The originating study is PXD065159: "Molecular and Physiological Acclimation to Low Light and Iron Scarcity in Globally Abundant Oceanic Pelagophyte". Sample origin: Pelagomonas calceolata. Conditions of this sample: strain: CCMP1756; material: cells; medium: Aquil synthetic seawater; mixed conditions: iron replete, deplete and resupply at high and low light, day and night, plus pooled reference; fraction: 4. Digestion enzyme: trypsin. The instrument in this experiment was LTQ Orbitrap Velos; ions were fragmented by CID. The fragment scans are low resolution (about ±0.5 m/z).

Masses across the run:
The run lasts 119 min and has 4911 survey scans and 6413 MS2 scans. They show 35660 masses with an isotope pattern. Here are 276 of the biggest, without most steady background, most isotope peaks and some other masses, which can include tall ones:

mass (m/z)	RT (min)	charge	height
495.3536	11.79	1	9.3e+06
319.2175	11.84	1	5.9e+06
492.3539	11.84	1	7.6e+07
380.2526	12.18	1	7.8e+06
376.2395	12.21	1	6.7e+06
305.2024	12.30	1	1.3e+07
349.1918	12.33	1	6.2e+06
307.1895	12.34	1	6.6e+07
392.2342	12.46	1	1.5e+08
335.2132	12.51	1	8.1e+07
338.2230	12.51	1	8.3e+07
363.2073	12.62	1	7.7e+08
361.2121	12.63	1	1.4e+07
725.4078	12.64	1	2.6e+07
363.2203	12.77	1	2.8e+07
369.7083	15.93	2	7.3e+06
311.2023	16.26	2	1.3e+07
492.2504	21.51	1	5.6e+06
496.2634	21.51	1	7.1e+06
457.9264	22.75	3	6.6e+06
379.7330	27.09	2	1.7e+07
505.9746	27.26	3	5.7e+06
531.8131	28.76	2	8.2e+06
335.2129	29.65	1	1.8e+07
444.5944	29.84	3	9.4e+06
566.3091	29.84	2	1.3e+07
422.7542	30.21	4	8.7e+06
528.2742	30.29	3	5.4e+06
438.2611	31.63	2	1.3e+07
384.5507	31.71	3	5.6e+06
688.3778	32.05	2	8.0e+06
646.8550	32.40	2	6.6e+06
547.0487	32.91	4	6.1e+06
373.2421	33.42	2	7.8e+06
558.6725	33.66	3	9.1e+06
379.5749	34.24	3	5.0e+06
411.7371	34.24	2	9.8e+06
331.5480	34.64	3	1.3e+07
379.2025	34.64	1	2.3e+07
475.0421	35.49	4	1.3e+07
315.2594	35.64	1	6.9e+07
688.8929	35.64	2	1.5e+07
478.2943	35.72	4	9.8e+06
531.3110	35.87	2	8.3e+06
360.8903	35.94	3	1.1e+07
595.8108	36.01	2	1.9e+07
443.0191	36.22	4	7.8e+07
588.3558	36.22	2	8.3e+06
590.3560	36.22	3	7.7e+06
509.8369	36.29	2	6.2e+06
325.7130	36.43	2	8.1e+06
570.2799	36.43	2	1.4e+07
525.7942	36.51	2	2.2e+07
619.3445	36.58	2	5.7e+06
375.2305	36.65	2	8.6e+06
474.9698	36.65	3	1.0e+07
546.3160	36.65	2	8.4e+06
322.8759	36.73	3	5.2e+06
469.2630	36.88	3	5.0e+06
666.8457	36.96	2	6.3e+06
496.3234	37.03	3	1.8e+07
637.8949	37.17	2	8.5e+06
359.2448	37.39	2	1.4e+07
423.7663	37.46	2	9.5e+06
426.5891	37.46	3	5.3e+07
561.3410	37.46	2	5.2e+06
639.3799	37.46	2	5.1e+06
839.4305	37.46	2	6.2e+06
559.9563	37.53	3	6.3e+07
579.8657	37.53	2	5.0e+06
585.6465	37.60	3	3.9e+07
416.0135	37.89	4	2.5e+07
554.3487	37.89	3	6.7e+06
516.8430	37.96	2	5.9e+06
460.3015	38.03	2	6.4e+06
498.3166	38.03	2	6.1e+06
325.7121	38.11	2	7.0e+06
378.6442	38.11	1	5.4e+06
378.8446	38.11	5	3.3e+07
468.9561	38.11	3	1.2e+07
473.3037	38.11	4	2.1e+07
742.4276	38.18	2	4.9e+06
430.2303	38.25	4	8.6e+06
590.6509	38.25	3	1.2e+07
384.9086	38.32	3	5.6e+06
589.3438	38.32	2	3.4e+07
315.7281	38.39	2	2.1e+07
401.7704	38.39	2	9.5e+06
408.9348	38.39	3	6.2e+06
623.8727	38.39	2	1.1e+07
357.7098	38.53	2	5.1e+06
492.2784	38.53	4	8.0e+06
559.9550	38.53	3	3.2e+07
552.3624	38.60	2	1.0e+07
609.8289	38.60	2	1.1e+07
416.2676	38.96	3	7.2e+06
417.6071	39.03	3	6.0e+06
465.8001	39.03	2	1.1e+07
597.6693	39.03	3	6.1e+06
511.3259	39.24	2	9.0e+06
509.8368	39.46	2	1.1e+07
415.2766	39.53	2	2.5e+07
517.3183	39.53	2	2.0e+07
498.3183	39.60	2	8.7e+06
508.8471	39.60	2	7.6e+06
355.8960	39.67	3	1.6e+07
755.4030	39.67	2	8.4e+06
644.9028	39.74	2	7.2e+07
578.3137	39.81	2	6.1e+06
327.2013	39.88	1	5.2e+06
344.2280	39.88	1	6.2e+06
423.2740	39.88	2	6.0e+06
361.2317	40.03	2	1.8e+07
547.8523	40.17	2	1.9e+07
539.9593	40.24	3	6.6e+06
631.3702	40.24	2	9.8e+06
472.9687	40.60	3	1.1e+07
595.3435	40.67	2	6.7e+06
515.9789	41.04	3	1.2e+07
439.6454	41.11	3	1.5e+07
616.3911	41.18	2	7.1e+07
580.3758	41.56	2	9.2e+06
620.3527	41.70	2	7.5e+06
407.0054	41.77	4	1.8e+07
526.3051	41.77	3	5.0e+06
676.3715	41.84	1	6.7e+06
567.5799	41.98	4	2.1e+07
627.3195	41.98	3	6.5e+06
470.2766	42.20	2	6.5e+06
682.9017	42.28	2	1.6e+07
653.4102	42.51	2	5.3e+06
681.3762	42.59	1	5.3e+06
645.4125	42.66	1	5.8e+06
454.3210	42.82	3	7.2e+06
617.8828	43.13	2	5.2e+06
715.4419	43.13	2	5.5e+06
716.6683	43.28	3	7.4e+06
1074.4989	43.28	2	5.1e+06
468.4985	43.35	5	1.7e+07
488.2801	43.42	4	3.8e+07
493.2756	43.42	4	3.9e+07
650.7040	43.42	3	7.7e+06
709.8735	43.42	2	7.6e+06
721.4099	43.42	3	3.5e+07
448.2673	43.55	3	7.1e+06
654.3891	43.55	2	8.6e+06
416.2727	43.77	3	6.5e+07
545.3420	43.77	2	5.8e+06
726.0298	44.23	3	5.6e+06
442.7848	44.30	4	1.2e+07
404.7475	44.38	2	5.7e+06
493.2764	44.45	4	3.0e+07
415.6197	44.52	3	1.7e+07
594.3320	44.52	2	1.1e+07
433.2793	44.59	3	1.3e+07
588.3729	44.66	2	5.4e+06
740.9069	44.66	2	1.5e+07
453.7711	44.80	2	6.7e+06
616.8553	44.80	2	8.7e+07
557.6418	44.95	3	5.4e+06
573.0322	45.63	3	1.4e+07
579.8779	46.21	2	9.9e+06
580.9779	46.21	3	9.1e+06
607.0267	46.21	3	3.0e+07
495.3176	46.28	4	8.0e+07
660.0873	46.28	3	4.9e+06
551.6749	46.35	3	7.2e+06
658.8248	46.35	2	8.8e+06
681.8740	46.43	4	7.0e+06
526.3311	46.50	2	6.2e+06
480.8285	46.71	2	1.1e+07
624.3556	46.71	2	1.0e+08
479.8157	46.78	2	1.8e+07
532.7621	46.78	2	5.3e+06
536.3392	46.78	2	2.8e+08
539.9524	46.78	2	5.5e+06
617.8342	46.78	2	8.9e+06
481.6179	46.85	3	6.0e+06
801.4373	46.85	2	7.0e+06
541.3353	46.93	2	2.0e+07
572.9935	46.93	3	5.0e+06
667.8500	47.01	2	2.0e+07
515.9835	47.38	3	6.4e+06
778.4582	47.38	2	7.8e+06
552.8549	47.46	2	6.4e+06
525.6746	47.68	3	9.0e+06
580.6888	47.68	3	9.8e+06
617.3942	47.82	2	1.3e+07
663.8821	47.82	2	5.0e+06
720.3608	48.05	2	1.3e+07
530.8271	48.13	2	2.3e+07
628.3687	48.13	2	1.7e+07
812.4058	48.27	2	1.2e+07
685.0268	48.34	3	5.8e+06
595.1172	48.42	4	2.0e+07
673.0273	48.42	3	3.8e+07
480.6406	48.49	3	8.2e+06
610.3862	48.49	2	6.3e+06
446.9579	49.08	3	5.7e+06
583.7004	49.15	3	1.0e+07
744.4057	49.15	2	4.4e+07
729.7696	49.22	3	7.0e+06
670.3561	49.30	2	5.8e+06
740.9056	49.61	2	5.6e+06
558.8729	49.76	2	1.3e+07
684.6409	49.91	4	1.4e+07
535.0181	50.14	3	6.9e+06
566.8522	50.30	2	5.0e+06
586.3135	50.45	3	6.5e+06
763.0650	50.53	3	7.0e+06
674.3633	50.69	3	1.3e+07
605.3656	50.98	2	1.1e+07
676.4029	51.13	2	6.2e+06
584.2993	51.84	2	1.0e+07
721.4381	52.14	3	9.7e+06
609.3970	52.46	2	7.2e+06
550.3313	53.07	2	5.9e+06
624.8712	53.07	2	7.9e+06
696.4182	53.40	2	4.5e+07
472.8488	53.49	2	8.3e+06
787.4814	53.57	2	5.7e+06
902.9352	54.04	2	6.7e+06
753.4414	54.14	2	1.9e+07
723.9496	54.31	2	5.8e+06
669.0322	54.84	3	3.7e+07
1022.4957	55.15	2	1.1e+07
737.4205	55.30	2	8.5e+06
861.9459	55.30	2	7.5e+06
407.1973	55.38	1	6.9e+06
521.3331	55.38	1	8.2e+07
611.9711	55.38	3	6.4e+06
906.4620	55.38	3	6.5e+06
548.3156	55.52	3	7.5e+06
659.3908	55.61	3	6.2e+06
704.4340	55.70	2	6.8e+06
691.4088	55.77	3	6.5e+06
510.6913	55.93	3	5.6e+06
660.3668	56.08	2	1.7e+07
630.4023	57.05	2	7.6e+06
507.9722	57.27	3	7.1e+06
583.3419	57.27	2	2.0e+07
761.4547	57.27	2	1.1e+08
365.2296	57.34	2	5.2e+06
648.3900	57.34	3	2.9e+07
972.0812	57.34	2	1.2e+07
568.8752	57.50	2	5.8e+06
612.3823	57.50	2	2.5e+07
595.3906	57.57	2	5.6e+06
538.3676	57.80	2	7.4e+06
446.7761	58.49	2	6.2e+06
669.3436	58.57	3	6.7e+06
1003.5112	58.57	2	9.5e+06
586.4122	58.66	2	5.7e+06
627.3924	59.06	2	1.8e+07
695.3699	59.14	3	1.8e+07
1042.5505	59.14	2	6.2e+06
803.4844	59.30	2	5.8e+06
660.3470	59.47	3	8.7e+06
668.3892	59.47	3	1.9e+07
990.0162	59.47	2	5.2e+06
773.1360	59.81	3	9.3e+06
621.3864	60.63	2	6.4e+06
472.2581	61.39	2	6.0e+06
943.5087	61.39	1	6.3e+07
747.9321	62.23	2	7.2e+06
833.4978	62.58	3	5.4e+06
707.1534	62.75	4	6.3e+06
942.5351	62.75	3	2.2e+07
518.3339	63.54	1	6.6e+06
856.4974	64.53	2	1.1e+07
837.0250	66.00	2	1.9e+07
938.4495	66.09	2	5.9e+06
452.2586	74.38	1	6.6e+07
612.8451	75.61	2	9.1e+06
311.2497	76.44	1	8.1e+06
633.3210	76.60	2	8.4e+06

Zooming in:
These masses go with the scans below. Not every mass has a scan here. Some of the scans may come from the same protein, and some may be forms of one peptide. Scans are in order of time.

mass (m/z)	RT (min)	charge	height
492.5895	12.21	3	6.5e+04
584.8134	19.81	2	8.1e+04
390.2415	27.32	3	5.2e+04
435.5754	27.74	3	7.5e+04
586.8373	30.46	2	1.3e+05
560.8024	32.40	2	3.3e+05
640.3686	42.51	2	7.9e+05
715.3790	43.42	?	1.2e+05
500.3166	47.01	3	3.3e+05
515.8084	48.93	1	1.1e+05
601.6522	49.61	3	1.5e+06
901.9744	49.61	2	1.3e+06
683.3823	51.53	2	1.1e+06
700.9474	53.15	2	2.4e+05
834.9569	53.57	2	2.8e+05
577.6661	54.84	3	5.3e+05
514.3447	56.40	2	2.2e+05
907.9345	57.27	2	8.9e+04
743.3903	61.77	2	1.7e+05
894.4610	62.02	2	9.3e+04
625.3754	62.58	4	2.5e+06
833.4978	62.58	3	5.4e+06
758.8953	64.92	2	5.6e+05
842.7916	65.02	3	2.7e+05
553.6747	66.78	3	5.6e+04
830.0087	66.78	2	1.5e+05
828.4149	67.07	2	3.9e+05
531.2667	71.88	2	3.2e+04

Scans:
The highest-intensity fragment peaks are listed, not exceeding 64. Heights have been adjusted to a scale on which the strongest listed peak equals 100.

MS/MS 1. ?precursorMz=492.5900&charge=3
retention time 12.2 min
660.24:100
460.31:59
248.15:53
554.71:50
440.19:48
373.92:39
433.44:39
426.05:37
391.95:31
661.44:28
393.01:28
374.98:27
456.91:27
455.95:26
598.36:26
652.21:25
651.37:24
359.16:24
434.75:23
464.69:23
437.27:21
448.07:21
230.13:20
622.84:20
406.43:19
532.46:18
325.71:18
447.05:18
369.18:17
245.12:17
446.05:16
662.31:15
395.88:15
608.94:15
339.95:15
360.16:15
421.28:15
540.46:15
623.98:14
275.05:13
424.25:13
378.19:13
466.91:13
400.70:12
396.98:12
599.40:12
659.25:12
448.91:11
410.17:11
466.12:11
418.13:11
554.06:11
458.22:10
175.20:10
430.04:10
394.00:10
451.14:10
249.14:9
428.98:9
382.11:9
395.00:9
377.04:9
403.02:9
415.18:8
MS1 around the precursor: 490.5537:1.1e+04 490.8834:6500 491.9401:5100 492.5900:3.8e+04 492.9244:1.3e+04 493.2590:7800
Assigned peaks: 175.20 is y1, 369.18 is y3, 440.19 is b5++, 554.71 is b7++, 598.36 is y5, 599.40 is y5 iso1, 622.84 is b8++, 651.37 is b9++
Interpretation: (tmt)-YREAETQHGR - near certain
Source protein: Plastid light harvesting protein (PECAL_1P24180, A0A8J2S753)

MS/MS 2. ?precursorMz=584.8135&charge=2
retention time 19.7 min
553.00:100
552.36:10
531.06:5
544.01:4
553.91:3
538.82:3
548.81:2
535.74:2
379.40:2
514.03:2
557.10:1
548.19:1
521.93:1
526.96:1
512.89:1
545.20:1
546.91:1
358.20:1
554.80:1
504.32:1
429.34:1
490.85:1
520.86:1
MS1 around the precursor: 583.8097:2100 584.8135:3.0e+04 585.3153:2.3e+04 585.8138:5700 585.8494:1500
Assigned peaks: no assignments
Interpretation: (tmt)-QVTTM(ox)TSR - toss-up
Source protein: Dihydrolipoamide acetyltransferase component of pyruvate dehydrogenase complex (PECAL_1P25950, A0A8J2SEJ5), if the peptide is right

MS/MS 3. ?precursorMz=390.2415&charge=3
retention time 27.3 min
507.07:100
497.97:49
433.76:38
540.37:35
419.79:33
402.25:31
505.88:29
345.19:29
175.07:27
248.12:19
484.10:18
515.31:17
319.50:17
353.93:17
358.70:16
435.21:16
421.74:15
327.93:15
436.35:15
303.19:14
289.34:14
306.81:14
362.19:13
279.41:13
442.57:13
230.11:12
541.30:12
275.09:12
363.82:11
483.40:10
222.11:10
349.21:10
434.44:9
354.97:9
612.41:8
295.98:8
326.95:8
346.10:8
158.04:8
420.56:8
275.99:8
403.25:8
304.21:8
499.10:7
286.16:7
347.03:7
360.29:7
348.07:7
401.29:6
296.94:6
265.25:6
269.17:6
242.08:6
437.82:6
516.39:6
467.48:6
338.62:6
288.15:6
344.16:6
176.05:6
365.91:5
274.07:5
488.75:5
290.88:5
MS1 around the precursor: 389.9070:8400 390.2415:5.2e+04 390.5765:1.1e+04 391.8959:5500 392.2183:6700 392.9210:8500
Assigned peaks: 158.04 is y1-NH3, 175.07 is y1, 222.11 is b2++, 279.41 is b4++, 286.16 is y2-NH3, 303.19 is y2, 306.81 is y5++, 327.93 is b5++, 363.82 is y7++, 402.25 is y3, 403.25 is y3 iso1, 433.76 is b7++, 497.97 is b8++, 515.31 is y4, 516.39 is y4 iso1, 612.41 is y5
Interpretation: (tmt)-GRGGPLVQR - near certain
Source protein: Nucleoporin Nup133/Nup155-like N-terminal domain-containing protein (PCAL00307_LOCUS15629, A0A7S4A0V2)

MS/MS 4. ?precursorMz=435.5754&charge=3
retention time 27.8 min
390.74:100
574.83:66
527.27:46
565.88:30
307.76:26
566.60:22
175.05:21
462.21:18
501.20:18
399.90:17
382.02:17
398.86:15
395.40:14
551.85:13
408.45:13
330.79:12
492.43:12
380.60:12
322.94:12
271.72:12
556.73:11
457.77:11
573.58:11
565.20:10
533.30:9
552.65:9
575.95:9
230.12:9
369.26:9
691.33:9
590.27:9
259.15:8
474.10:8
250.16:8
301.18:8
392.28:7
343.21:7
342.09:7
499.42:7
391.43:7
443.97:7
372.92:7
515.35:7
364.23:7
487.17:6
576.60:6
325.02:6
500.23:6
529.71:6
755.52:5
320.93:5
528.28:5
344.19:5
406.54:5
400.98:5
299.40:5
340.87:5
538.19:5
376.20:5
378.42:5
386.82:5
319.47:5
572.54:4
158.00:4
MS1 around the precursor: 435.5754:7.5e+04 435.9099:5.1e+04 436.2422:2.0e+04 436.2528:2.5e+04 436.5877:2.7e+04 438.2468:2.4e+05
Assigned peaks: 175.05 is y1, 307.76 is b3++, 343.21 is b1, 386.82 is b5++, 457.77 is b7++, 462.21 is y4, 492.43 is b8-H2O++, 499.42 is b2, 501.20 is b8++, 533.30 is y5, 565.88 is b9++, 590.27 is y6, 691.33 is y7
Interpretation: (tmt)-LRDTGAASER - near certain
Source protein: Uncharacterized protein (PECAL_4P26620, A0A8J2SVR8)

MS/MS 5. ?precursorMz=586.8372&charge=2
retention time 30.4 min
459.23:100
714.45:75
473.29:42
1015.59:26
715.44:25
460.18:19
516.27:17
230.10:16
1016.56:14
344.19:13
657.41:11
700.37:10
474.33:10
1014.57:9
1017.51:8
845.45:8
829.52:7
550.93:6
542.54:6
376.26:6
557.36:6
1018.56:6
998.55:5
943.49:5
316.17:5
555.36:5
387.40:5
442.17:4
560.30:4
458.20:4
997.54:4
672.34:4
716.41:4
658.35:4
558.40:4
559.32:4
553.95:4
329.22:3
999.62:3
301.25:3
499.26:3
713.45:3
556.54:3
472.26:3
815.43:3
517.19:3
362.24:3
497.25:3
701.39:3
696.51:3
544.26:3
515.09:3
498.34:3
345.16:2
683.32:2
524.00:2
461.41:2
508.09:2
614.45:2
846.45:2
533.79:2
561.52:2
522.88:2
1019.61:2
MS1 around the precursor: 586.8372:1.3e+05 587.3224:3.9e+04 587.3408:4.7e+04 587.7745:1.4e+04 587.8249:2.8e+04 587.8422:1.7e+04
Assigned peaks: 316.17 is a1, 329.22 is y4++, 344.19 is b1, 376.26 is y1, 442.17 is b2-NH3, 459.23 is b2, 460.18 is b2 iso1, 473.29 is y2, 474.33 is y2 iso1, 499.26 is b3-NH3, 516.27 is b3, 517.19 is b3 iso1, 560.30 is y3, 657.41 is y4, 658.35 is y4 iso1, 672.34 is a5, 683.32 is b5-NH3, 696.51 is y5-H2O, 700.37 is b5, 701.39 is b5 iso1, 714.45 is y5, 715.44 is y5 iso1, 829.52 is y6
Interpretation: (tmt)-NDGPSPK(tmt) - near certain
Source protein: Sulfatase N-terminal domain-containing protein (PCAL00307_LOCUS10466, A0A7S3ZVJ1)

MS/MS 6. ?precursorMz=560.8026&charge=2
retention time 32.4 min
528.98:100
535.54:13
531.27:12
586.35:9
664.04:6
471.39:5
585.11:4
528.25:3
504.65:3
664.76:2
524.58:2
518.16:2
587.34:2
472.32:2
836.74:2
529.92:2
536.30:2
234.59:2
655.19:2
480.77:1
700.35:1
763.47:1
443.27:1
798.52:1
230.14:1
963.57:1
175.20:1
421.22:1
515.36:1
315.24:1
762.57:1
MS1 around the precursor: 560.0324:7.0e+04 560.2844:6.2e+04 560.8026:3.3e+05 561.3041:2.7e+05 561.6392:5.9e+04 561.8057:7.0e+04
Assigned peaks: 471.39 is b3, 472.32 is b3 iso1, 518.16 is y4-NH3, 535.54 is y4, 586.35 is b4, 587.34 is b4 iso1
Interpretation: (tmt)-GAIDTVC(cam)R - toss-up

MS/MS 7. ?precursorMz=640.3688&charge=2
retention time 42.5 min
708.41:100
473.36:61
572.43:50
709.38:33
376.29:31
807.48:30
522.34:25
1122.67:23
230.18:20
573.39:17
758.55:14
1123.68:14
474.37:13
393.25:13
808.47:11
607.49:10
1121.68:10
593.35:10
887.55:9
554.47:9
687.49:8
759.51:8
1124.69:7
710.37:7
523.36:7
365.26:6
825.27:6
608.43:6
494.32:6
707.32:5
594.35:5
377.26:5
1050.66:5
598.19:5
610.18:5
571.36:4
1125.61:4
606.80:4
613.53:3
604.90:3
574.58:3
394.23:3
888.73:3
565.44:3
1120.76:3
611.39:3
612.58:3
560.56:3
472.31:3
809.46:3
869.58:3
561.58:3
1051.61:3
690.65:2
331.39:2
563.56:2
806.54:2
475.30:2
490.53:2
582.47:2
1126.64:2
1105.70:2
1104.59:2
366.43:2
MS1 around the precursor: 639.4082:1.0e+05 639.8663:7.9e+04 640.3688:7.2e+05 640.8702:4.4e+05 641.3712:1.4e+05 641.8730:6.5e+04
Assigned peaks: 365.26 is a1, 376.29 is y1, 377.26 is y1 iso1, 393.25 is b1, 394.23 is b1 iso1, 473.36 is y2, 474.37 is y2 iso1, 494.32 is a2, 522.34 is b2, 523.36 is b2 iso1, 554.47 is y3-H2O, 565.44 is a3, 572.43 is y3, 573.39 is y3 iso1, 593.35 is b3, 594.35 is b3 iso1, 687.49 is y4, 708.41 is b4, 709.38 is b4 iso1, 758.55 is y5, 759.51 is y5 iso1, 807.48 is b5, 808.47 is b5 iso1, 869.58 is y6-H2O, 887.55 is y6, 888.73 is y6 iso1
Interpretation: (tmt)-YEADVPK(tmt) - near certain
Source protein: Sulfatase N-terminal domain-containing protein (PCAL00307_LOCUS10466, A0A7S3ZVJ1)

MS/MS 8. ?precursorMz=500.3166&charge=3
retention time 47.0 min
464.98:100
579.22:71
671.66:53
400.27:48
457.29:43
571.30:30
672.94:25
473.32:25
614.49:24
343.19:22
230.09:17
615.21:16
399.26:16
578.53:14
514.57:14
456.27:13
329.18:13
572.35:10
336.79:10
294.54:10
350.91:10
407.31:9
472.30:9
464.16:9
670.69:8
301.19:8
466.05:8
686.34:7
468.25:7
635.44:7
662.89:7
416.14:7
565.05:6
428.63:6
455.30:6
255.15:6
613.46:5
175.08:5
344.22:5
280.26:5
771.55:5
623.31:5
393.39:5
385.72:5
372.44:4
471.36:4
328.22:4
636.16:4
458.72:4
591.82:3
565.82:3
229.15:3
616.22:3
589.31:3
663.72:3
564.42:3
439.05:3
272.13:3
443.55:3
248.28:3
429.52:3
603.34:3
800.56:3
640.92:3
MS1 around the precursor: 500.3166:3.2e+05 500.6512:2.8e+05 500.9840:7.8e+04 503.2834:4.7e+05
Assigned peaks: 175.08 is y1, 272.13 is y2, 294.54 is b1++, 343.19 is y3, 350.91 is b2++, 400.27 is y7++, 407.31 is b3++, 464.98 is b4++, 472.30 is y4, 514.57 is b5++, 571.30 is y5, 572.35 is y5 iso1, 579.22 is b6++, 614.49 is b7++, 662.89 is b8++, 686.34 is y6
Interpretation: (tmt)-K(tmt)ILDVEAPR - near certain
Source protein: Dynamin N-terminal domain-containing protein (PCAL00307_LOCUS15120, A0A7S4A084)

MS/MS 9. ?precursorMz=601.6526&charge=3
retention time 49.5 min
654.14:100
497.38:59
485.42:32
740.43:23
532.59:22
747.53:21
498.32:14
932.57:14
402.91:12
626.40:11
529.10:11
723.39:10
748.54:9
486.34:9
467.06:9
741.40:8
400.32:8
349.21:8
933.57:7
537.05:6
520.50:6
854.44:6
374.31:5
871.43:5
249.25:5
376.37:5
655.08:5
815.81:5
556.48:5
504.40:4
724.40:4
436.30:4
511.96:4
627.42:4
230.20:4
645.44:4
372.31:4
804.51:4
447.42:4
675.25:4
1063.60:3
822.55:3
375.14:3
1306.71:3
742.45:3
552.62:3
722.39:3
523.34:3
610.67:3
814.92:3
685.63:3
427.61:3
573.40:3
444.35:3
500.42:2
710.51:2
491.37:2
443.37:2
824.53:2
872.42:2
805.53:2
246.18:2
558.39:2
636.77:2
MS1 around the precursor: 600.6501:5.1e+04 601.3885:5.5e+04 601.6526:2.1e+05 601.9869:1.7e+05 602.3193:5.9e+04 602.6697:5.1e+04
Assigned peaks: 246.18 is y2, 249.25 is y5++, 372.31 is b2, 400.32 is y4, 402.91 is b6++, 436.30 is y8++, 467.06 is b7++, 485.42 is b3, 486.34 is b3 iso1, 497.38 is y5, 498.32 is y5 iso1, 500.42 is y9++, 523.34 is b8-H2O++, 529.10 is y10++, 532.59 is b8++, 556.48 is a4, 626.40 is y6, 627.42 is y6 iso1, 654.14 is b10++, 722.39 is y7-H2O, 723.39 is y7-NH3, 724.40 is y7-NH3 iso1, 740.43 is y7, 741.40 is y7 iso1, 747.53 is b5, 748.54 is b5 iso1, 804.51 is b6, 805.53 is b6 iso1, 854.44 is y8-NH3, 871.43 is y8, 872.42 is y8 iso1, 932.57 is b7, 933.57 is b7 iso1, 1063.60 is b8, 1306.71 is b10
Interpretation: (tmt)-AALVYGQMNEPPGAR - near certain
Source protein: ATP synthase subunit beta (PECAL_5P13680, A0A8J2STP4)

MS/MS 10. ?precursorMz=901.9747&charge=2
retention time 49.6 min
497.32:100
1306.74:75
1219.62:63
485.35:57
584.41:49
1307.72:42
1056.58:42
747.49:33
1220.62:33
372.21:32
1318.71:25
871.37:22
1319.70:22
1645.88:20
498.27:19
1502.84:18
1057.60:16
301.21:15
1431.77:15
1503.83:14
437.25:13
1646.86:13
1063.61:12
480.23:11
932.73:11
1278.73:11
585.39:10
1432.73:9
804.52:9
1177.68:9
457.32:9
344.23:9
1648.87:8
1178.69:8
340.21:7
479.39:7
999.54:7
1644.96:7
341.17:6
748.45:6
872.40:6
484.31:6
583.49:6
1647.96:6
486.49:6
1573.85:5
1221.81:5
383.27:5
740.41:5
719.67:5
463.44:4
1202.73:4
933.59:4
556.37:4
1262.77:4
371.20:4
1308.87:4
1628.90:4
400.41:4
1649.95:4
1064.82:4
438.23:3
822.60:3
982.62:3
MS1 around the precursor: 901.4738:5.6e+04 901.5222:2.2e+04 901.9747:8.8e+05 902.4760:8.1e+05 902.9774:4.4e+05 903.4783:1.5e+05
Same neutral mass as scan 9, in a different charge state and at about the same time. Recurring here: scan 9's b6, b7, b8, b10, y4, y5, y7 and y8.
Assigned peaks: 301.21 is b1, 344.23 is a2, 372.21 is b2, 383.27 is y4-NH3, 400.41 is y4, 457.32 is a3, 479.39 is y5-H2O, 480.23 is y5-NH3, 485.35 is b3, 486.49 is b3 iso1, 497.32 is y5, 498.27 is y5 iso1, 556.37 is a4, 584.41 is b4, 585.39 is b4 iso1, 740.41 is y7, 747.49 is b5, 748.45 is b5 iso1, 804.52 is b6, 871.37 is y8, 872.40 is y8 iso1, 932.73 is b7, 933.59 is b7 iso1, 982.62 is y9-NH3, 999.54 is y9, 1056.58 is y10, 1057.60 is y10 iso1, 1063.61 is b8, 1177.68 is b9, 1178.69 is b9 iso1, 1219.62 is y11, 1220.62 is y11 iso1, 1278.73 is a10, 1306.74 is b10, 1307.72 is b10 iso1, 1318.71 is y12, 1319.70 is y12 iso1, 1431.77 is y13, 1432.73 is y13 iso1, 1502.84 is y14, 1503.83 is y14 iso1, 1628.90 is b14
Interpretation: (tmt)-AALVYGQMNEPPGAR - near certain
Source protein: ATP synthase subunit beta (PECAL_5P13680, A0A8J2STP4)

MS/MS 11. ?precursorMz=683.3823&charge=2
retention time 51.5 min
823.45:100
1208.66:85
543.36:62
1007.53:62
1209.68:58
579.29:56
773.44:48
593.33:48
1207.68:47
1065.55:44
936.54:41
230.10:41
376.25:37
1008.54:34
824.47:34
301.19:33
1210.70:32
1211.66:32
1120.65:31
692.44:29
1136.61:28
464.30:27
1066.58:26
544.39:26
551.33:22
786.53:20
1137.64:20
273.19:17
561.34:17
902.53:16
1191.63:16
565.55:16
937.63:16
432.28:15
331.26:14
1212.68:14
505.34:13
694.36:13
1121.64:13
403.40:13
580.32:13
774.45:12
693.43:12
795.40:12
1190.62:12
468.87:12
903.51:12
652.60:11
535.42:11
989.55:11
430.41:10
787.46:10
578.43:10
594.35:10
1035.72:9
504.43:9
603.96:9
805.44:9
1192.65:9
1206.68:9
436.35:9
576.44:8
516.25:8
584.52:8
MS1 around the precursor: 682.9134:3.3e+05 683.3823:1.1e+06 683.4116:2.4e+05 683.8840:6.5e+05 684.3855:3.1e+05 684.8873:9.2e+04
Assigned peaks: 273.19 is a1, 301.19 is b1, 430.41 is y4, 436.35 is a2, 464.30 is b2, 543.36 is y5, 544.39 is y5 iso1, 593.33 is b3, 594.35 is b3 iso1, 694.36 is b4, 773.44 is y7, 774.45 is y7 iso1, 795.40 is a5, 805.44 is b5-H2O, 823.45 is b5, 824.47 is b5 iso1, 902.53 is y8, 903.51 is y8 iso1, 936.54 is b6, 937.63 is b6 iso1, 989.55 is b7-H2O, 1007.53 is b7, 1008.54 is b7 iso1, 1065.55 is y9, 1066.58 is y9 iso1, 1120.65 is b8, 1121.64 is b8 iso1, 1191.63 is b9, 1192.65 is b9 iso1
Interpretation: (tmt)-AYETELALAR - near certain
Source protein: Pyruvate kinase (PCAL00307_LOCUS4925, A0A7S4E4E5)

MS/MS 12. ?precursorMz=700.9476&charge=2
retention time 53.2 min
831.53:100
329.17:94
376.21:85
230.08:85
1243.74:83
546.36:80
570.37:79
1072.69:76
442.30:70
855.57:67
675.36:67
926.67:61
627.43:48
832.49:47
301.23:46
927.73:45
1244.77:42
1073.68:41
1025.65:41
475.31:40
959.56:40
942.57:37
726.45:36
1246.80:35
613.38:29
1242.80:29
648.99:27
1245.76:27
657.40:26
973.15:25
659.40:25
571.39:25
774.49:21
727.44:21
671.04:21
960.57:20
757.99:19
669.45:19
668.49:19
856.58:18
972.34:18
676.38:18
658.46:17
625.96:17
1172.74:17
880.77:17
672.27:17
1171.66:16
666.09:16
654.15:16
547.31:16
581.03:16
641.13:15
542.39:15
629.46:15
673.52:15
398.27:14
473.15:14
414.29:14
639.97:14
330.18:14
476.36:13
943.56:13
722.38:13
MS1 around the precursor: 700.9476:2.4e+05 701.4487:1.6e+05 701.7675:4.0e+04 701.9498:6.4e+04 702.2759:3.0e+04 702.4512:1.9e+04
Assigned peaks: 301.23 is a1, 329.17 is b1, 376.21 is y1, 414.29 is a2, 442.30 is b2, 475.31 is y2, 476.36 is y2 iso1, 542.39 is a3, 546.36 is y3, 547.31 is y3 iso1, 570.37 is b3, 571.39 is b3 iso1, 627.43 is b4, 657.40 is y4-H2O, 675.36 is y4, 676.38 is y4 iso1, 726.45 is b5, 727.44 is b5 iso1, 774.49 is y5, 831.53 is y6, 832.49 is y6 iso1, 855.57 is b6, 856.58 is b6 iso1, 926.67 is b7, 927.73 is b7 iso1, 959.56 is y7, 960.57 is y7 iso1, 1025.65 is b8, 1072.69 is y8, 1073.68 is y8 iso1
Interpretation: (tmt)-VLQGVEAVK(tmt) - near certain
Source protein: Phospholipase/carboxylesterase/thioesterase domain-containing protein (PCAL00307_LOCUS18339, A0A7S4EBJ0)

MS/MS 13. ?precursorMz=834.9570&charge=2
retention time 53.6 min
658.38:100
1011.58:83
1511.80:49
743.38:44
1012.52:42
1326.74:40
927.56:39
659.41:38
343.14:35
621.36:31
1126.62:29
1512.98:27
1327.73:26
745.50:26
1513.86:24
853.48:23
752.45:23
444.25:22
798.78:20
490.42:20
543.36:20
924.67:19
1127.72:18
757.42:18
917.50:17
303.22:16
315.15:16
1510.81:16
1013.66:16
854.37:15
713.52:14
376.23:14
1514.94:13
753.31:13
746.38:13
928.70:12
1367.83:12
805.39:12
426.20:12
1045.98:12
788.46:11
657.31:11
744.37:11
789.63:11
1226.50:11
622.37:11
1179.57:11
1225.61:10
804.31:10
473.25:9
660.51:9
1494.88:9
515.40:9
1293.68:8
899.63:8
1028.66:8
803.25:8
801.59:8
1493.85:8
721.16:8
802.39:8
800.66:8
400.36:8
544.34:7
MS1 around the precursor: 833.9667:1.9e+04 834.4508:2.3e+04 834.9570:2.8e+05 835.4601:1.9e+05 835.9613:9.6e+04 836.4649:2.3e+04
Assigned peaks: 343.14 is b1, 376.23 is y1, 444.25 is b2, 473.25 is y2-NH3, 490.42 is y2, 515.40 is a3, 543.36 is b3, 544.34 is b3 iso1, 621.36 is y3, 622.37 is y3 iso1, 658.38 is b4, 659.41 is b4 iso1, 745.50 is b5, 746.38 is b5 iso1, 752.45 is y4, 753.31 is y4 iso1, 788.46 is a6, 853.48 is y5, 854.37 is y5 iso1, 899.63 is b7-H2O, 917.50 is b7, 924.67 is y6, 1011.58 is y7, 1012.52 is y7 iso1, 1126.62 is y8, 1127.72 is y8 iso1, 1179.57 is b9, 1225.61 is y9, 1293.68 is b10, 1326.74 is y10, 1327.73 is y10 iso1
Interpretation: (tmt)-ITVDSATMMNK(tmt) - near certain
Source protein: 1-deoxy-D-xylulose 5-phosphate reductoisomerase, apicoplastic (PECAL_2P03710, A0A8J2SA06)

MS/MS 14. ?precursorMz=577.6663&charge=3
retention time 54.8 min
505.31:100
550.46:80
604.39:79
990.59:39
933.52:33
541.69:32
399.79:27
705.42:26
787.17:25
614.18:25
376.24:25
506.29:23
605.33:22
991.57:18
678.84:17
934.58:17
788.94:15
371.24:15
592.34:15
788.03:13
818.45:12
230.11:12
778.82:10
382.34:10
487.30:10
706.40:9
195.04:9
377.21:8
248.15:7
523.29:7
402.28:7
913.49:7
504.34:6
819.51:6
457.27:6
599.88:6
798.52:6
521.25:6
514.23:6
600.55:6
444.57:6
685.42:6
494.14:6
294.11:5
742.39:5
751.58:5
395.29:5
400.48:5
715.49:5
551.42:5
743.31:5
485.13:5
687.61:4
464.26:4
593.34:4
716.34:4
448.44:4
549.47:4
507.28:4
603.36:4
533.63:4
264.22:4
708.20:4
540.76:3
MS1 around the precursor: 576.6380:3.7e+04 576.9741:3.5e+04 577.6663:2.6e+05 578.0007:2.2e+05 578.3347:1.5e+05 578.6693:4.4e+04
Assigned peaks: 371.24 is y4++, 376.24 is y1, 377.21 is y1 iso1, 399.79 is y5++, 457.27 is y6++, 505.31 is y2, 506.29 is y2 iso1, 521.25 is b3, 592.34 is b4, 593.34 is b4 iso1, 604.39 is y3, 605.33 is y3 iso1, 614.18 is b10++, 678.84 is b11++, 705.42 is b5, 706.40 is b5 iso1, 798.52 is y5, 818.45 is b6, 819.51 is b6 iso1, 913.49 is y6, 933.52 is b7, 934.58 is b7 iso1, 990.59 is b8, 991.57 is b8 iso1
Interpretation: (tmt)-SGFALLDGHVEK(tmt) - near certain
Source protein: DNA topoisomerase 1 (PECAL_1P09970, A0A8J2S6E0)

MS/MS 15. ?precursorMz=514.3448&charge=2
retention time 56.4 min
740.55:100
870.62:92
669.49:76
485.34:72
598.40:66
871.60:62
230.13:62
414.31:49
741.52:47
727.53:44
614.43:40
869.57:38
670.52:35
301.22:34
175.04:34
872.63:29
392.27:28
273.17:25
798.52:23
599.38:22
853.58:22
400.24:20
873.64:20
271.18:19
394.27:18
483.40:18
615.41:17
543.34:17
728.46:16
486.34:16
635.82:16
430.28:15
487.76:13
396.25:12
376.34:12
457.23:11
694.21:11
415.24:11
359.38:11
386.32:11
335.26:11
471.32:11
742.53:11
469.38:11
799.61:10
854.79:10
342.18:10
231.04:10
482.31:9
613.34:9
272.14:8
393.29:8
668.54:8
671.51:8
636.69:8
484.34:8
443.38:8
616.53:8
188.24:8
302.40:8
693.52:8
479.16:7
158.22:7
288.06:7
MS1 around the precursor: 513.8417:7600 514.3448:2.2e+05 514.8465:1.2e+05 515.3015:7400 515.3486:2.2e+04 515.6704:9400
Assigned peaks: 158.22 is y1-NH3, 175.04 is y1, 271.18 is y2-NH3, 273.17 is a1, 288.06 is y2, 301.22 is b1, 342.18 is y3-NH3, 359.38 is y3, 386.32 is a2, 396.25 is b2-H2O, 414.31 is b2, 415.24 is b2 iso1, 430.28 is y4, 485.34 is b3, 486.34 is b3 iso1, 543.34 is y5, 598.40 is b4, 599.38 is b4 iso1, 614.43 is y6, 615.41 is y6 iso1, 669.49 is b5, 670.52 is b5 iso1, 727.53 is y7, 728.46 is y7 iso1, 740.55 is b6, 741.52 is b6 iso1, 853.58 is b7
Interpretation: (tmt)-ALALAALR - near certain
Source protein: Sulfatase N-terminal domain-containing protein (PCAL00307_LOCUS10466, A0A7S3ZVJ1)

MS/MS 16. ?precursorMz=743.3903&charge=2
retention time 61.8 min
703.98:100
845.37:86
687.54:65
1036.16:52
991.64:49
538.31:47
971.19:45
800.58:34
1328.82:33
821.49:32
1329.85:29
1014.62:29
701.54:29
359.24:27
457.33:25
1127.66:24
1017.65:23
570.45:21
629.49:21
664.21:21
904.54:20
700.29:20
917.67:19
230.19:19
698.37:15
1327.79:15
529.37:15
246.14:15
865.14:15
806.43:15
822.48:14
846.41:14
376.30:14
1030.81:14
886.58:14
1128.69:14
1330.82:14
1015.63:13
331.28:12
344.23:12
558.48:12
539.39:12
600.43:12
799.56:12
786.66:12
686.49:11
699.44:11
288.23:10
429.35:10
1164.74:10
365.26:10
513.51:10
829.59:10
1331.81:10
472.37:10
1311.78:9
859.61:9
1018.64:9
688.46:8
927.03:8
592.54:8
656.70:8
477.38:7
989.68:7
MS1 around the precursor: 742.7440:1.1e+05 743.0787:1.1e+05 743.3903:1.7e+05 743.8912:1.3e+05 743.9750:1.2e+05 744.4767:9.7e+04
Assigned peaks: 331.28 is a1, 359.24 is b1, 472.37 is b2, 529.37 is b3, 600.43 is b4, 687.54 is b5, 688.46 is b5 iso1, 799.56 is y6, 829.59 is b6-H2O, 886.58 is y7 or b7-H2O, 904.54 is b7, 989.68 is a8, 1014.62 is y9, 1015.63 is y9 iso1, 1017.65 is b8, 1018.64 is b8 iso1, 1127.66 is y10, 1128.69 is y10 iso1, 1164.74 is b9, 1311.78 is b10
Interpretation: (tmt)-ELGASC(cam)GLFFR - very likely
Source protein: Nucleoporin Nup133/Nup155-like N-terminal domain-containing protein (PCAL00307_LOCUS15629, A0A7S4A0V2)

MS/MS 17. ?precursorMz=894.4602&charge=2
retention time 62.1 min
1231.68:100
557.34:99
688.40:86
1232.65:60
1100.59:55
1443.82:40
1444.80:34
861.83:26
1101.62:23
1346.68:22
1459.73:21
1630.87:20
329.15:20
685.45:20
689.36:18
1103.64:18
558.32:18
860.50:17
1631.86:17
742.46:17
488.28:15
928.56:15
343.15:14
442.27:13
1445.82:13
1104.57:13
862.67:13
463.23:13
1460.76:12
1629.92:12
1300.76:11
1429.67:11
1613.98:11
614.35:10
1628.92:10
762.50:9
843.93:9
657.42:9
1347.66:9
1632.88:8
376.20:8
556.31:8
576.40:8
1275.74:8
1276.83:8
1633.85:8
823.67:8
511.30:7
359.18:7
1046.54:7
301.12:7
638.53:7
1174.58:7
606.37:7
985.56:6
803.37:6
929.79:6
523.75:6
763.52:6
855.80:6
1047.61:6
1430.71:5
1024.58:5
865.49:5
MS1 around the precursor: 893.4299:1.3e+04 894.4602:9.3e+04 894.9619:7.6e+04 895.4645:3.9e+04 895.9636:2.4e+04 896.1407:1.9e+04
Assigned peaks: 329.15 is b1, 359.18 is y3, 442.27 is b2, 488.28 is y4, 523.75 is y9++, 557.34 is b3, 558.32 is b3 iso1, 614.35 is b4, 657.42 is a5, 685.45 is b5, 688.40 is y6, 689.36 is y6 iso1, 742.46 is b6, 803.37 is y7, 860.50 is y8, 928.56 is b7, 985.56 is b8, 1046.54 is y9, 1047.61 is y9 iso1, 1100.59 is b9, 1101.62 is b9 iso1, 1103.64 is y10, 1104.57 is y10 iso1, 1174.58 is y11, 1231.68 is y12, 1232.65 is y12 iso1, 1300.76 is b11, 1346.68 is y13, 1347.66 is y13 iso1, 1429.67 is b12, 1430.71 is b12 iso1, 1459.73 is y14, 1460.76 is y14 iso1, 1613.98 is b14
Interpretation: (tmt)-VLDGAGWGDAEELAR - near certain
Source protein: Fe2OG dioxygenase domain-containing protein (PECAL_6P10970, A0A8J2X791)

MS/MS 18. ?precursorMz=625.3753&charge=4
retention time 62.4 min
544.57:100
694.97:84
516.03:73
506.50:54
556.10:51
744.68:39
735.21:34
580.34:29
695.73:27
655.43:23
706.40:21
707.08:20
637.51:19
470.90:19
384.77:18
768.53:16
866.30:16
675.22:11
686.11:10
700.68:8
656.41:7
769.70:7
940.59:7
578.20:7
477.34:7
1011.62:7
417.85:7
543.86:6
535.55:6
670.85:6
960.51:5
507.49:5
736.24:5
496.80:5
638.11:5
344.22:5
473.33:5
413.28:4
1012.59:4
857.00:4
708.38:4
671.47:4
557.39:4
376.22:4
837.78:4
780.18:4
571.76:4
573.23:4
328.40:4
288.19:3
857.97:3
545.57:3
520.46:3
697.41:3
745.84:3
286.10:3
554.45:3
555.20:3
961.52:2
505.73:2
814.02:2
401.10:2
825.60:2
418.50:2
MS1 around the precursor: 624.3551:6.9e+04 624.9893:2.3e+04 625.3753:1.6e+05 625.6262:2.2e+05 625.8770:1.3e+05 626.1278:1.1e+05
Assigned peaks: 376.22 is y1, 384.77 is b5++, 470.90 is b7++, 477.34 is y2, 506.50 is b8++, 516.03 is y5++, 544.57 is y6++, 556.10 is b9++, 637.51 is y8++ or b4-H2O, 655.43 is b4, 656.41 is b4 iso1, 670.85 is b11++, 686.11 is y9-H2O++, 694.97 is y9++, 706.40 is b12++, 735.21 is b13++, 744.68 is y10++, 768.53 is b5, 769.70 is b5 iso1, 825.60 is b6, 866.30 is y13++, 940.59 is b7
Interpretation: (tmt)-IVNVIGDAVDDAGPVK(tmt)TK(tmt) - near certain
Source protein: ATP synthase subunit beta (PECAL_5P13680, A0A8J2STP4)

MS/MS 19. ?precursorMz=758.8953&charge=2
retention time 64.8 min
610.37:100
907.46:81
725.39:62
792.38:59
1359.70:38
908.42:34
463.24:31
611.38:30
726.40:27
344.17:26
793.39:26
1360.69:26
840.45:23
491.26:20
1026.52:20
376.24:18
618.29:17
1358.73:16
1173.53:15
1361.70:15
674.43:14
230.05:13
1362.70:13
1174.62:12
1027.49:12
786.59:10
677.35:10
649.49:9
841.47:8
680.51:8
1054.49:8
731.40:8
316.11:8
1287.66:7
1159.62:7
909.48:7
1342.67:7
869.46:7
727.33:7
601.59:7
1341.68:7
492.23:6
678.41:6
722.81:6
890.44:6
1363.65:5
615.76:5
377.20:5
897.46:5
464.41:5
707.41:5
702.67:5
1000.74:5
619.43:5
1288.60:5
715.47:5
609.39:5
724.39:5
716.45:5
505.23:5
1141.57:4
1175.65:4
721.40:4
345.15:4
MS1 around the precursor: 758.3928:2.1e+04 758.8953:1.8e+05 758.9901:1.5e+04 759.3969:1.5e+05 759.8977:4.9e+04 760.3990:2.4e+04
Assigned peaks: 316.11 is a1, 344.17 is b1, 376.24 is y1, 377.20 is y1 iso1, 463.24 is a2 or y2, 491.26 is b2, 492.23 is b2 iso1, 610.37 is y3, 611.38 is y3 iso1, 649.49 is a3, 677.35 is b3, 707.41 is y4-H2O, 725.39 is y4, 726.40 is y4 iso1, 792.38 is b4, 793.39 is b4 iso1, 840.45 is y5, 841.47 is y5 iso1, 890.44 is b5-NH3, 907.46 is b5, 908.42 is b5 iso1, 1026.52 is y6, 1027.49 is y6 iso1, 1054.49 is b6, 1141.57 is b7, 1173.53 is y7, 1174.62 is y7 iso1
Interpretation: (tmt)-NFWDDFSK(tmt) - near certain
Source protein: DNA topoisomerase 1 (PECAL_1P09970, A0A8J2S6E0)

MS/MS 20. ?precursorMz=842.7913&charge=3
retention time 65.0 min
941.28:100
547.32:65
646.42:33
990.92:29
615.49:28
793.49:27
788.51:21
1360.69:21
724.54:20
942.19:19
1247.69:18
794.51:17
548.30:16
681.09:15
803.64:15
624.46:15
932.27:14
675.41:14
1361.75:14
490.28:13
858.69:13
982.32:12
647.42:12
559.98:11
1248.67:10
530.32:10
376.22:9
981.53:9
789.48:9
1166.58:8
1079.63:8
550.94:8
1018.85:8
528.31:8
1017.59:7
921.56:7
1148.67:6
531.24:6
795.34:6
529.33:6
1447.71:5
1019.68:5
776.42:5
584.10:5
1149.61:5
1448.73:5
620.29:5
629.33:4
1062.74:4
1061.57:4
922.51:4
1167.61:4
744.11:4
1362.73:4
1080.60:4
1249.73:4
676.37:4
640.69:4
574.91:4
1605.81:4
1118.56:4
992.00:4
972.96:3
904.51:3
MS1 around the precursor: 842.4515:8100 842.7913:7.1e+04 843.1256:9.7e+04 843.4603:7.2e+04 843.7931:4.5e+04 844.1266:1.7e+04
Assigned peaks: 376.22 is y1, 490.28 is y2, 528.31 is b4, 530.32 is y3-NH3, 547.32 is y3, 548.30 is y3 iso1, 550.94 is b10-H2O++, 559.98 is b10++, 615.49 is b11-H2O++, 624.46 is b11++, 629.33 is y4-NH3, 646.42 is y4, 675.41 is b5, 676.37 is b5 iso1, 681.09 is b12++, 724.54 is b13++, 776.42 is y5-NH3, 788.51 is b6, 789.48 is b6 iso1, 793.49 is y5, 794.51 is y5 iso1, 803.64 is b15++, 858.69 is b16-H2O++, 904.51 is y6-NH3, 921.56 is y6, 922.51 is y6 iso1, 932.27 is b17-H2O++, 941.28 is b17++, 981.53 is b18-H2O++, 990.92 is b18++ or y17-H2O++, 1017.59 is b9, 1061.57 is y8-H2O, 1079.63 is y8, 1080.60 is y8 iso1, 1118.56 is b10, 1148.67 is y9-H2O, 1166.58 is y9, 1167.61 is y9 iso1, 1247.69 is b11, 1248.67 is b11 iso1, 1360.69 is b12, 1361.75 is b12 iso1, 1447.71 is b13, 1448.73 is b13 iso1, 1605.81 is b15
Interpretation: (tmt)-AGGLFLGGDTEISGTQFVGNK(tmt) - near certain
Source protein: Right handed beta helix domain-containing protein (PECAL_6P08950, A0A8J2T1G2)

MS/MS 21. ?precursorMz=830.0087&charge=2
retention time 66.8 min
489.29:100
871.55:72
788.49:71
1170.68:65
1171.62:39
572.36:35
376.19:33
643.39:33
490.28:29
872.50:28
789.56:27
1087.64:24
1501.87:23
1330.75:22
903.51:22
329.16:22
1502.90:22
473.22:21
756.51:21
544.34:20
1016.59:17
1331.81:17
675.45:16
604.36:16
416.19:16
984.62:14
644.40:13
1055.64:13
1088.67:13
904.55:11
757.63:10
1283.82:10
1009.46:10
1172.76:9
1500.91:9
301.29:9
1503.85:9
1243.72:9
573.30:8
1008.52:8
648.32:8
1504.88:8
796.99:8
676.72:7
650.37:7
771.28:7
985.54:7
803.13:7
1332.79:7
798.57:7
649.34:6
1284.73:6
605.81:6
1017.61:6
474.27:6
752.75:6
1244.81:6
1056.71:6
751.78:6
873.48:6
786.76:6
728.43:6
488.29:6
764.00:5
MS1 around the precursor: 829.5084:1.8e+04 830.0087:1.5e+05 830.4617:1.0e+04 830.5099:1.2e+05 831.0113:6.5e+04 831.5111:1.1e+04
Assigned peaks: 301.29 is a1, 329.16 is b1, 376.19 is y1, 416.19 is b2, 473.22 is b3, 474.27 is b3 iso1, 489.29 is y2, 490.28 is y2 iso1, 544.34 is a4 or y8++, 572.36 is b4, 573.30 is b4 iso1, 604.36 is y3, 643.39 is b5, 644.40 is b5 iso1, 675.45 is y4, 728.43 is a6, 756.51 is b6, 757.63 is b6 iso1, 788.49 is y5, 789.56 is y5 iso1, 871.55 is b7, 872.50 is b7 iso1, 903.51 is y6, 904.55 is y6 iso1, 984.62 is b8, 985.54 is b8 iso1, 1016.59 is y7, 1017.61 is y7 iso1, 1055.64 is b9, 1056.71 is b9 iso1, 1087.64 is y8, 1088.67 is y8 iso1, 1170.68 is b10, 1171.62 is b10 iso1, 1243.72 is y10, 1244.81 is y10 iso1, 1283.82 is b11, 1284.73 is b11 iso1, 1330.75 is y11, 1331.81 is y11 iso1
Interpretation: (tmt)-VSGVALDLADLK(tmt) - near certain
Source protein: Protochlorophyllide reductase (PECAL_1P11870, A0A8J2S7Q7)

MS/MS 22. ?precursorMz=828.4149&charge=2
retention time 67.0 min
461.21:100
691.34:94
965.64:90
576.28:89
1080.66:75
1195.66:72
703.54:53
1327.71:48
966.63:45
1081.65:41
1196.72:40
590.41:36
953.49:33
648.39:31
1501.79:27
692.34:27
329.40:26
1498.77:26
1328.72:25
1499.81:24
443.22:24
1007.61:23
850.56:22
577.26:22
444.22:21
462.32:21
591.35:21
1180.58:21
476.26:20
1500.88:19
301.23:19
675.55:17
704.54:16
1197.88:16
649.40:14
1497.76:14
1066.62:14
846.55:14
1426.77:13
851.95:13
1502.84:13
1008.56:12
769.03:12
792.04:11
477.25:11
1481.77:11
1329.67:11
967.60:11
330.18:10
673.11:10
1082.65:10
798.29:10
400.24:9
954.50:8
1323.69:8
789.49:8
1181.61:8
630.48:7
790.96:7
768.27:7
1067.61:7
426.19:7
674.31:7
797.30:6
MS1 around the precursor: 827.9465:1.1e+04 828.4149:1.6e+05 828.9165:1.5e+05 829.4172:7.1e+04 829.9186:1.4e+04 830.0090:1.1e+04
Assigned peaks: 301.23 is a1, 329.40 is b1, 443.22 is y4-H2O, 461.21 is y4, 462.32 is y4 iso1, 476.26 is b2, 576.28 is y5, 577.26 is y5 iso1, 590.41 is b3, 675.55 is a4, 691.34 is y6, 692.34 is y6 iso1, 703.54 is b4, 704.54 is b4 iso1, 789.49 is y7-NH3, 850.56 is b5, 953.49 is y8, 954.50 is y8 iso1, 965.64 is b6, 966.63 is b6 iso1, 1066.62 is y9, 1067.61 is y9 iso1, 1080.66 is b7, 1081.65 is b7 iso1, 1180.58 is y10, 1181.61 is y10 iso1, 1195.66 is b8, 1196.72 is b8 iso1, 1323.69 is b9, 1327.71 is y11, 1328.72 is y11 iso1, 1481.77 is b11
Interpretation: (tmt)-VFNLFDDDQTGR - near certain
Source protein: EF-hand domain-containing protein (PCAL00307_LOCUS14961, A0A6S8W940)

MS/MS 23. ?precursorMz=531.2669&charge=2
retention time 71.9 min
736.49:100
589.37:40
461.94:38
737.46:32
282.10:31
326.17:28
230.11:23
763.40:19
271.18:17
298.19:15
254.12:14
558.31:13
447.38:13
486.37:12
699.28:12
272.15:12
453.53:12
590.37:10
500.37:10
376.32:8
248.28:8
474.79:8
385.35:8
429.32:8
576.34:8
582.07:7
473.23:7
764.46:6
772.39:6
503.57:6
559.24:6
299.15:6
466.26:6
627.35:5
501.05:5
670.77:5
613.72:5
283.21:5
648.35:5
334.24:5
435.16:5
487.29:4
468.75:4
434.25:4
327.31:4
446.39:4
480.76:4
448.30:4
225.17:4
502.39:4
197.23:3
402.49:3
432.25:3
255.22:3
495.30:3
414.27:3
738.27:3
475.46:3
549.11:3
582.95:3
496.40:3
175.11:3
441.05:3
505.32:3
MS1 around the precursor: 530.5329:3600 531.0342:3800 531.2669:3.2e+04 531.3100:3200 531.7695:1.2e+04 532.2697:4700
Assigned peaks: 376.32 is b3, 429.32 is b4-H2O, 447.38 is b4, 448.30 is b4 iso1, 486.37 is b5-H2O, 487.29 is b5-H2O iso1, 558.31 is y4 or b6-NH3
Interpretation: (ac)-M(ox)ADAGARRR - long shot
Source protein: Uncharacterized protein (PECAL_5P03840, A0A8J2X5E7), if the peptide is right

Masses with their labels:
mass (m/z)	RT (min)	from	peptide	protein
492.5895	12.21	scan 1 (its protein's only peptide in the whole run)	(tmt)-YREAETQHGR	Plastid light harvesting protein (A0A8J2S753) (rests on one peptide)
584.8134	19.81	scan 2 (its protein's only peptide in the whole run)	(tmt)-QVTTM(ox)TSR (uncertain)	Dihydrolipoamide acetyltransferase component of pyruvate dehydrogenase complex (A0A8J2SEJ5), if the peptide is right (rests on one peptide)
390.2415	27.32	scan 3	(tmt)-GRGGPLVQR	Nucleoporin Nup133/Nup155-like N-terminal domain-containing protein (A0A7S4A0V2)
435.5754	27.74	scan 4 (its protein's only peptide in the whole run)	(tmt)-LRDTGAASER	Uncharacterized protein (A0A8J2SVR8) (rests on one peptide)
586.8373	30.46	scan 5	(tmt)-NDGPSPK(tmt)	Sulfatase N-terminal domain-containing protein (A0A7S3ZVJ1)
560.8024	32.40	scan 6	(tmt)-GAIDTVC(cam)R (only a guess)	-
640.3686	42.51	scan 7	(tmt)-YEADVPK(tmt)	Sulfatase N-terminal domain-containing protein (A0A7S3ZVJ1)
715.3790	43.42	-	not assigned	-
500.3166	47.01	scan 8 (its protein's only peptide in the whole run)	(tmt)-K(tmt)ILDVEAPR	Dynamin N-terminal domain-containing protein (A0A7S4A084) (rests on one peptide)
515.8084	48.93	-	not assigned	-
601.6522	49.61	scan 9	(tmt)-AALVYGQMNEPPGAR	ATP synthase subunit beta (A0A8J2STP4)
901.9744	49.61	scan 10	(tmt)-AALVYGQMNEPPGAR	ATP synthase subunit beta (A0A8J2STP4)
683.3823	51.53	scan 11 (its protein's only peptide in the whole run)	(tmt)-AYETELALAR	Pyruvate kinase (A0A7S4E4E5) (rests on one peptide)
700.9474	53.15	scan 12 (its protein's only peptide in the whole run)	(tmt)-VLQGVEAVK(tmt)	Phospholipase/carboxylesterase/thioesterase domain-containing protein (A0A7S4EBJ0) (rests on one peptide)
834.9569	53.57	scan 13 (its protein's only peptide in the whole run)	(tmt)-ITVDSATMMNK(tmt)	1-deoxy-D-xylulose 5-phosphate reductoisomerase, apicoplastic (A0A8J2SA06) (rests on one peptide)
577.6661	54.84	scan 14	(tmt)-SGFALLDGHVEK(tmt)	DNA topoisomerase 1 (A0A8J2S6E0)
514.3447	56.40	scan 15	(tmt)-ALALAALR	Sulfatase N-terminal domain-containing protein (A0A7S3ZVJ1)
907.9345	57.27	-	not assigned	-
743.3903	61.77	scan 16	(tmt)-ELGASC(cam)GLFFR	Nucleoporin Nup133/Nup155-like N-terminal domain-containing protein (A0A7S4A0V2)
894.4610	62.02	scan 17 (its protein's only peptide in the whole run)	(tmt)-VLDGAGWGDAEELAR	Fe2OG dioxygenase domain-containing protein (A0A8J2X791) (rests on one peptide)
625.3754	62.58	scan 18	(tmt)-IVNVIGDAVDDAGPVK(tmt)TK(tmt)	ATP synthase subunit beta (A0A8J2STP4)
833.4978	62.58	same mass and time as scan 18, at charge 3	(tmt)-IVNVIGDAVDDAGPVK(tmt)TK(tmt)	ATP synthase subunit beta (A0A8J2STP4)
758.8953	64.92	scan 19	(tmt)-NFWDDFSK(tmt)	DNA topoisomerase 1 (A0A8J2S6E0)
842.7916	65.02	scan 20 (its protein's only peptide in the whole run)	(tmt)-AGGLFLGGDTEISGTQFVGNK(tmt)	Right handed beta helix domain-containing protein (A0A8J2T1G2) (rests on one peptide)
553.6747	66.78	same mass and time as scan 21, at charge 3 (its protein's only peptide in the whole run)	(tmt)-VSGVALDLADLK(tmt)	Protochlorophyllide reductase (A0A8J2S7Q7) (rests on one peptide)
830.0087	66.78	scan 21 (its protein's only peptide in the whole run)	(tmt)-VSGVALDLADLK(tmt)	Protochlorophyllide reductase (A0A8J2S7Q7) (rests on one peptide)
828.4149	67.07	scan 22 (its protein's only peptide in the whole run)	(tmt)-VFNLFDDDQTGR	EF-hand domain-containing protein (A0A6S8W940) (rests on one peptide)
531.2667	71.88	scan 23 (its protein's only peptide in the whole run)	(ac)-M(ox)ADAGARRR (only a guess)	Uncharacterized protein (A0A8J2X5E7), if the peptide is right (rests on one peptide)

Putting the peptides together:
- Scans 3 and 16: 2 peptides of Nucleoporin Nup133/Nup155-like N-terminal domain-containing protein (PCAL00307_LOCUS15629, A0A7S4A0V2). These scans cover residues 1125-1135 and 1705-1713 of its 1731 residues.
- Scans 5, 7 and 15: 3 peptides of Sulfatase N-terminal domain-containing protein (PCAL00307_LOCUS10466, A0A7S3ZVJ1). These scans cover residues 238-244, 311-318 and 574-580 of its 632 residues.
- Scans 9, 10 and 18: 2 peptides of ATP synthase subunit beta (PECAL_5P13680, A0A8J2STP4). These scans cover residues 108-125 and 233-247 of its 491 residues.
- Scans 14 and 19: 2 peptides of DNA topoisomerase 1 (PECAL_1P09970, A0A8J2S6E0). These scans cover residues 211-218 and 270-281 of its 794 residues.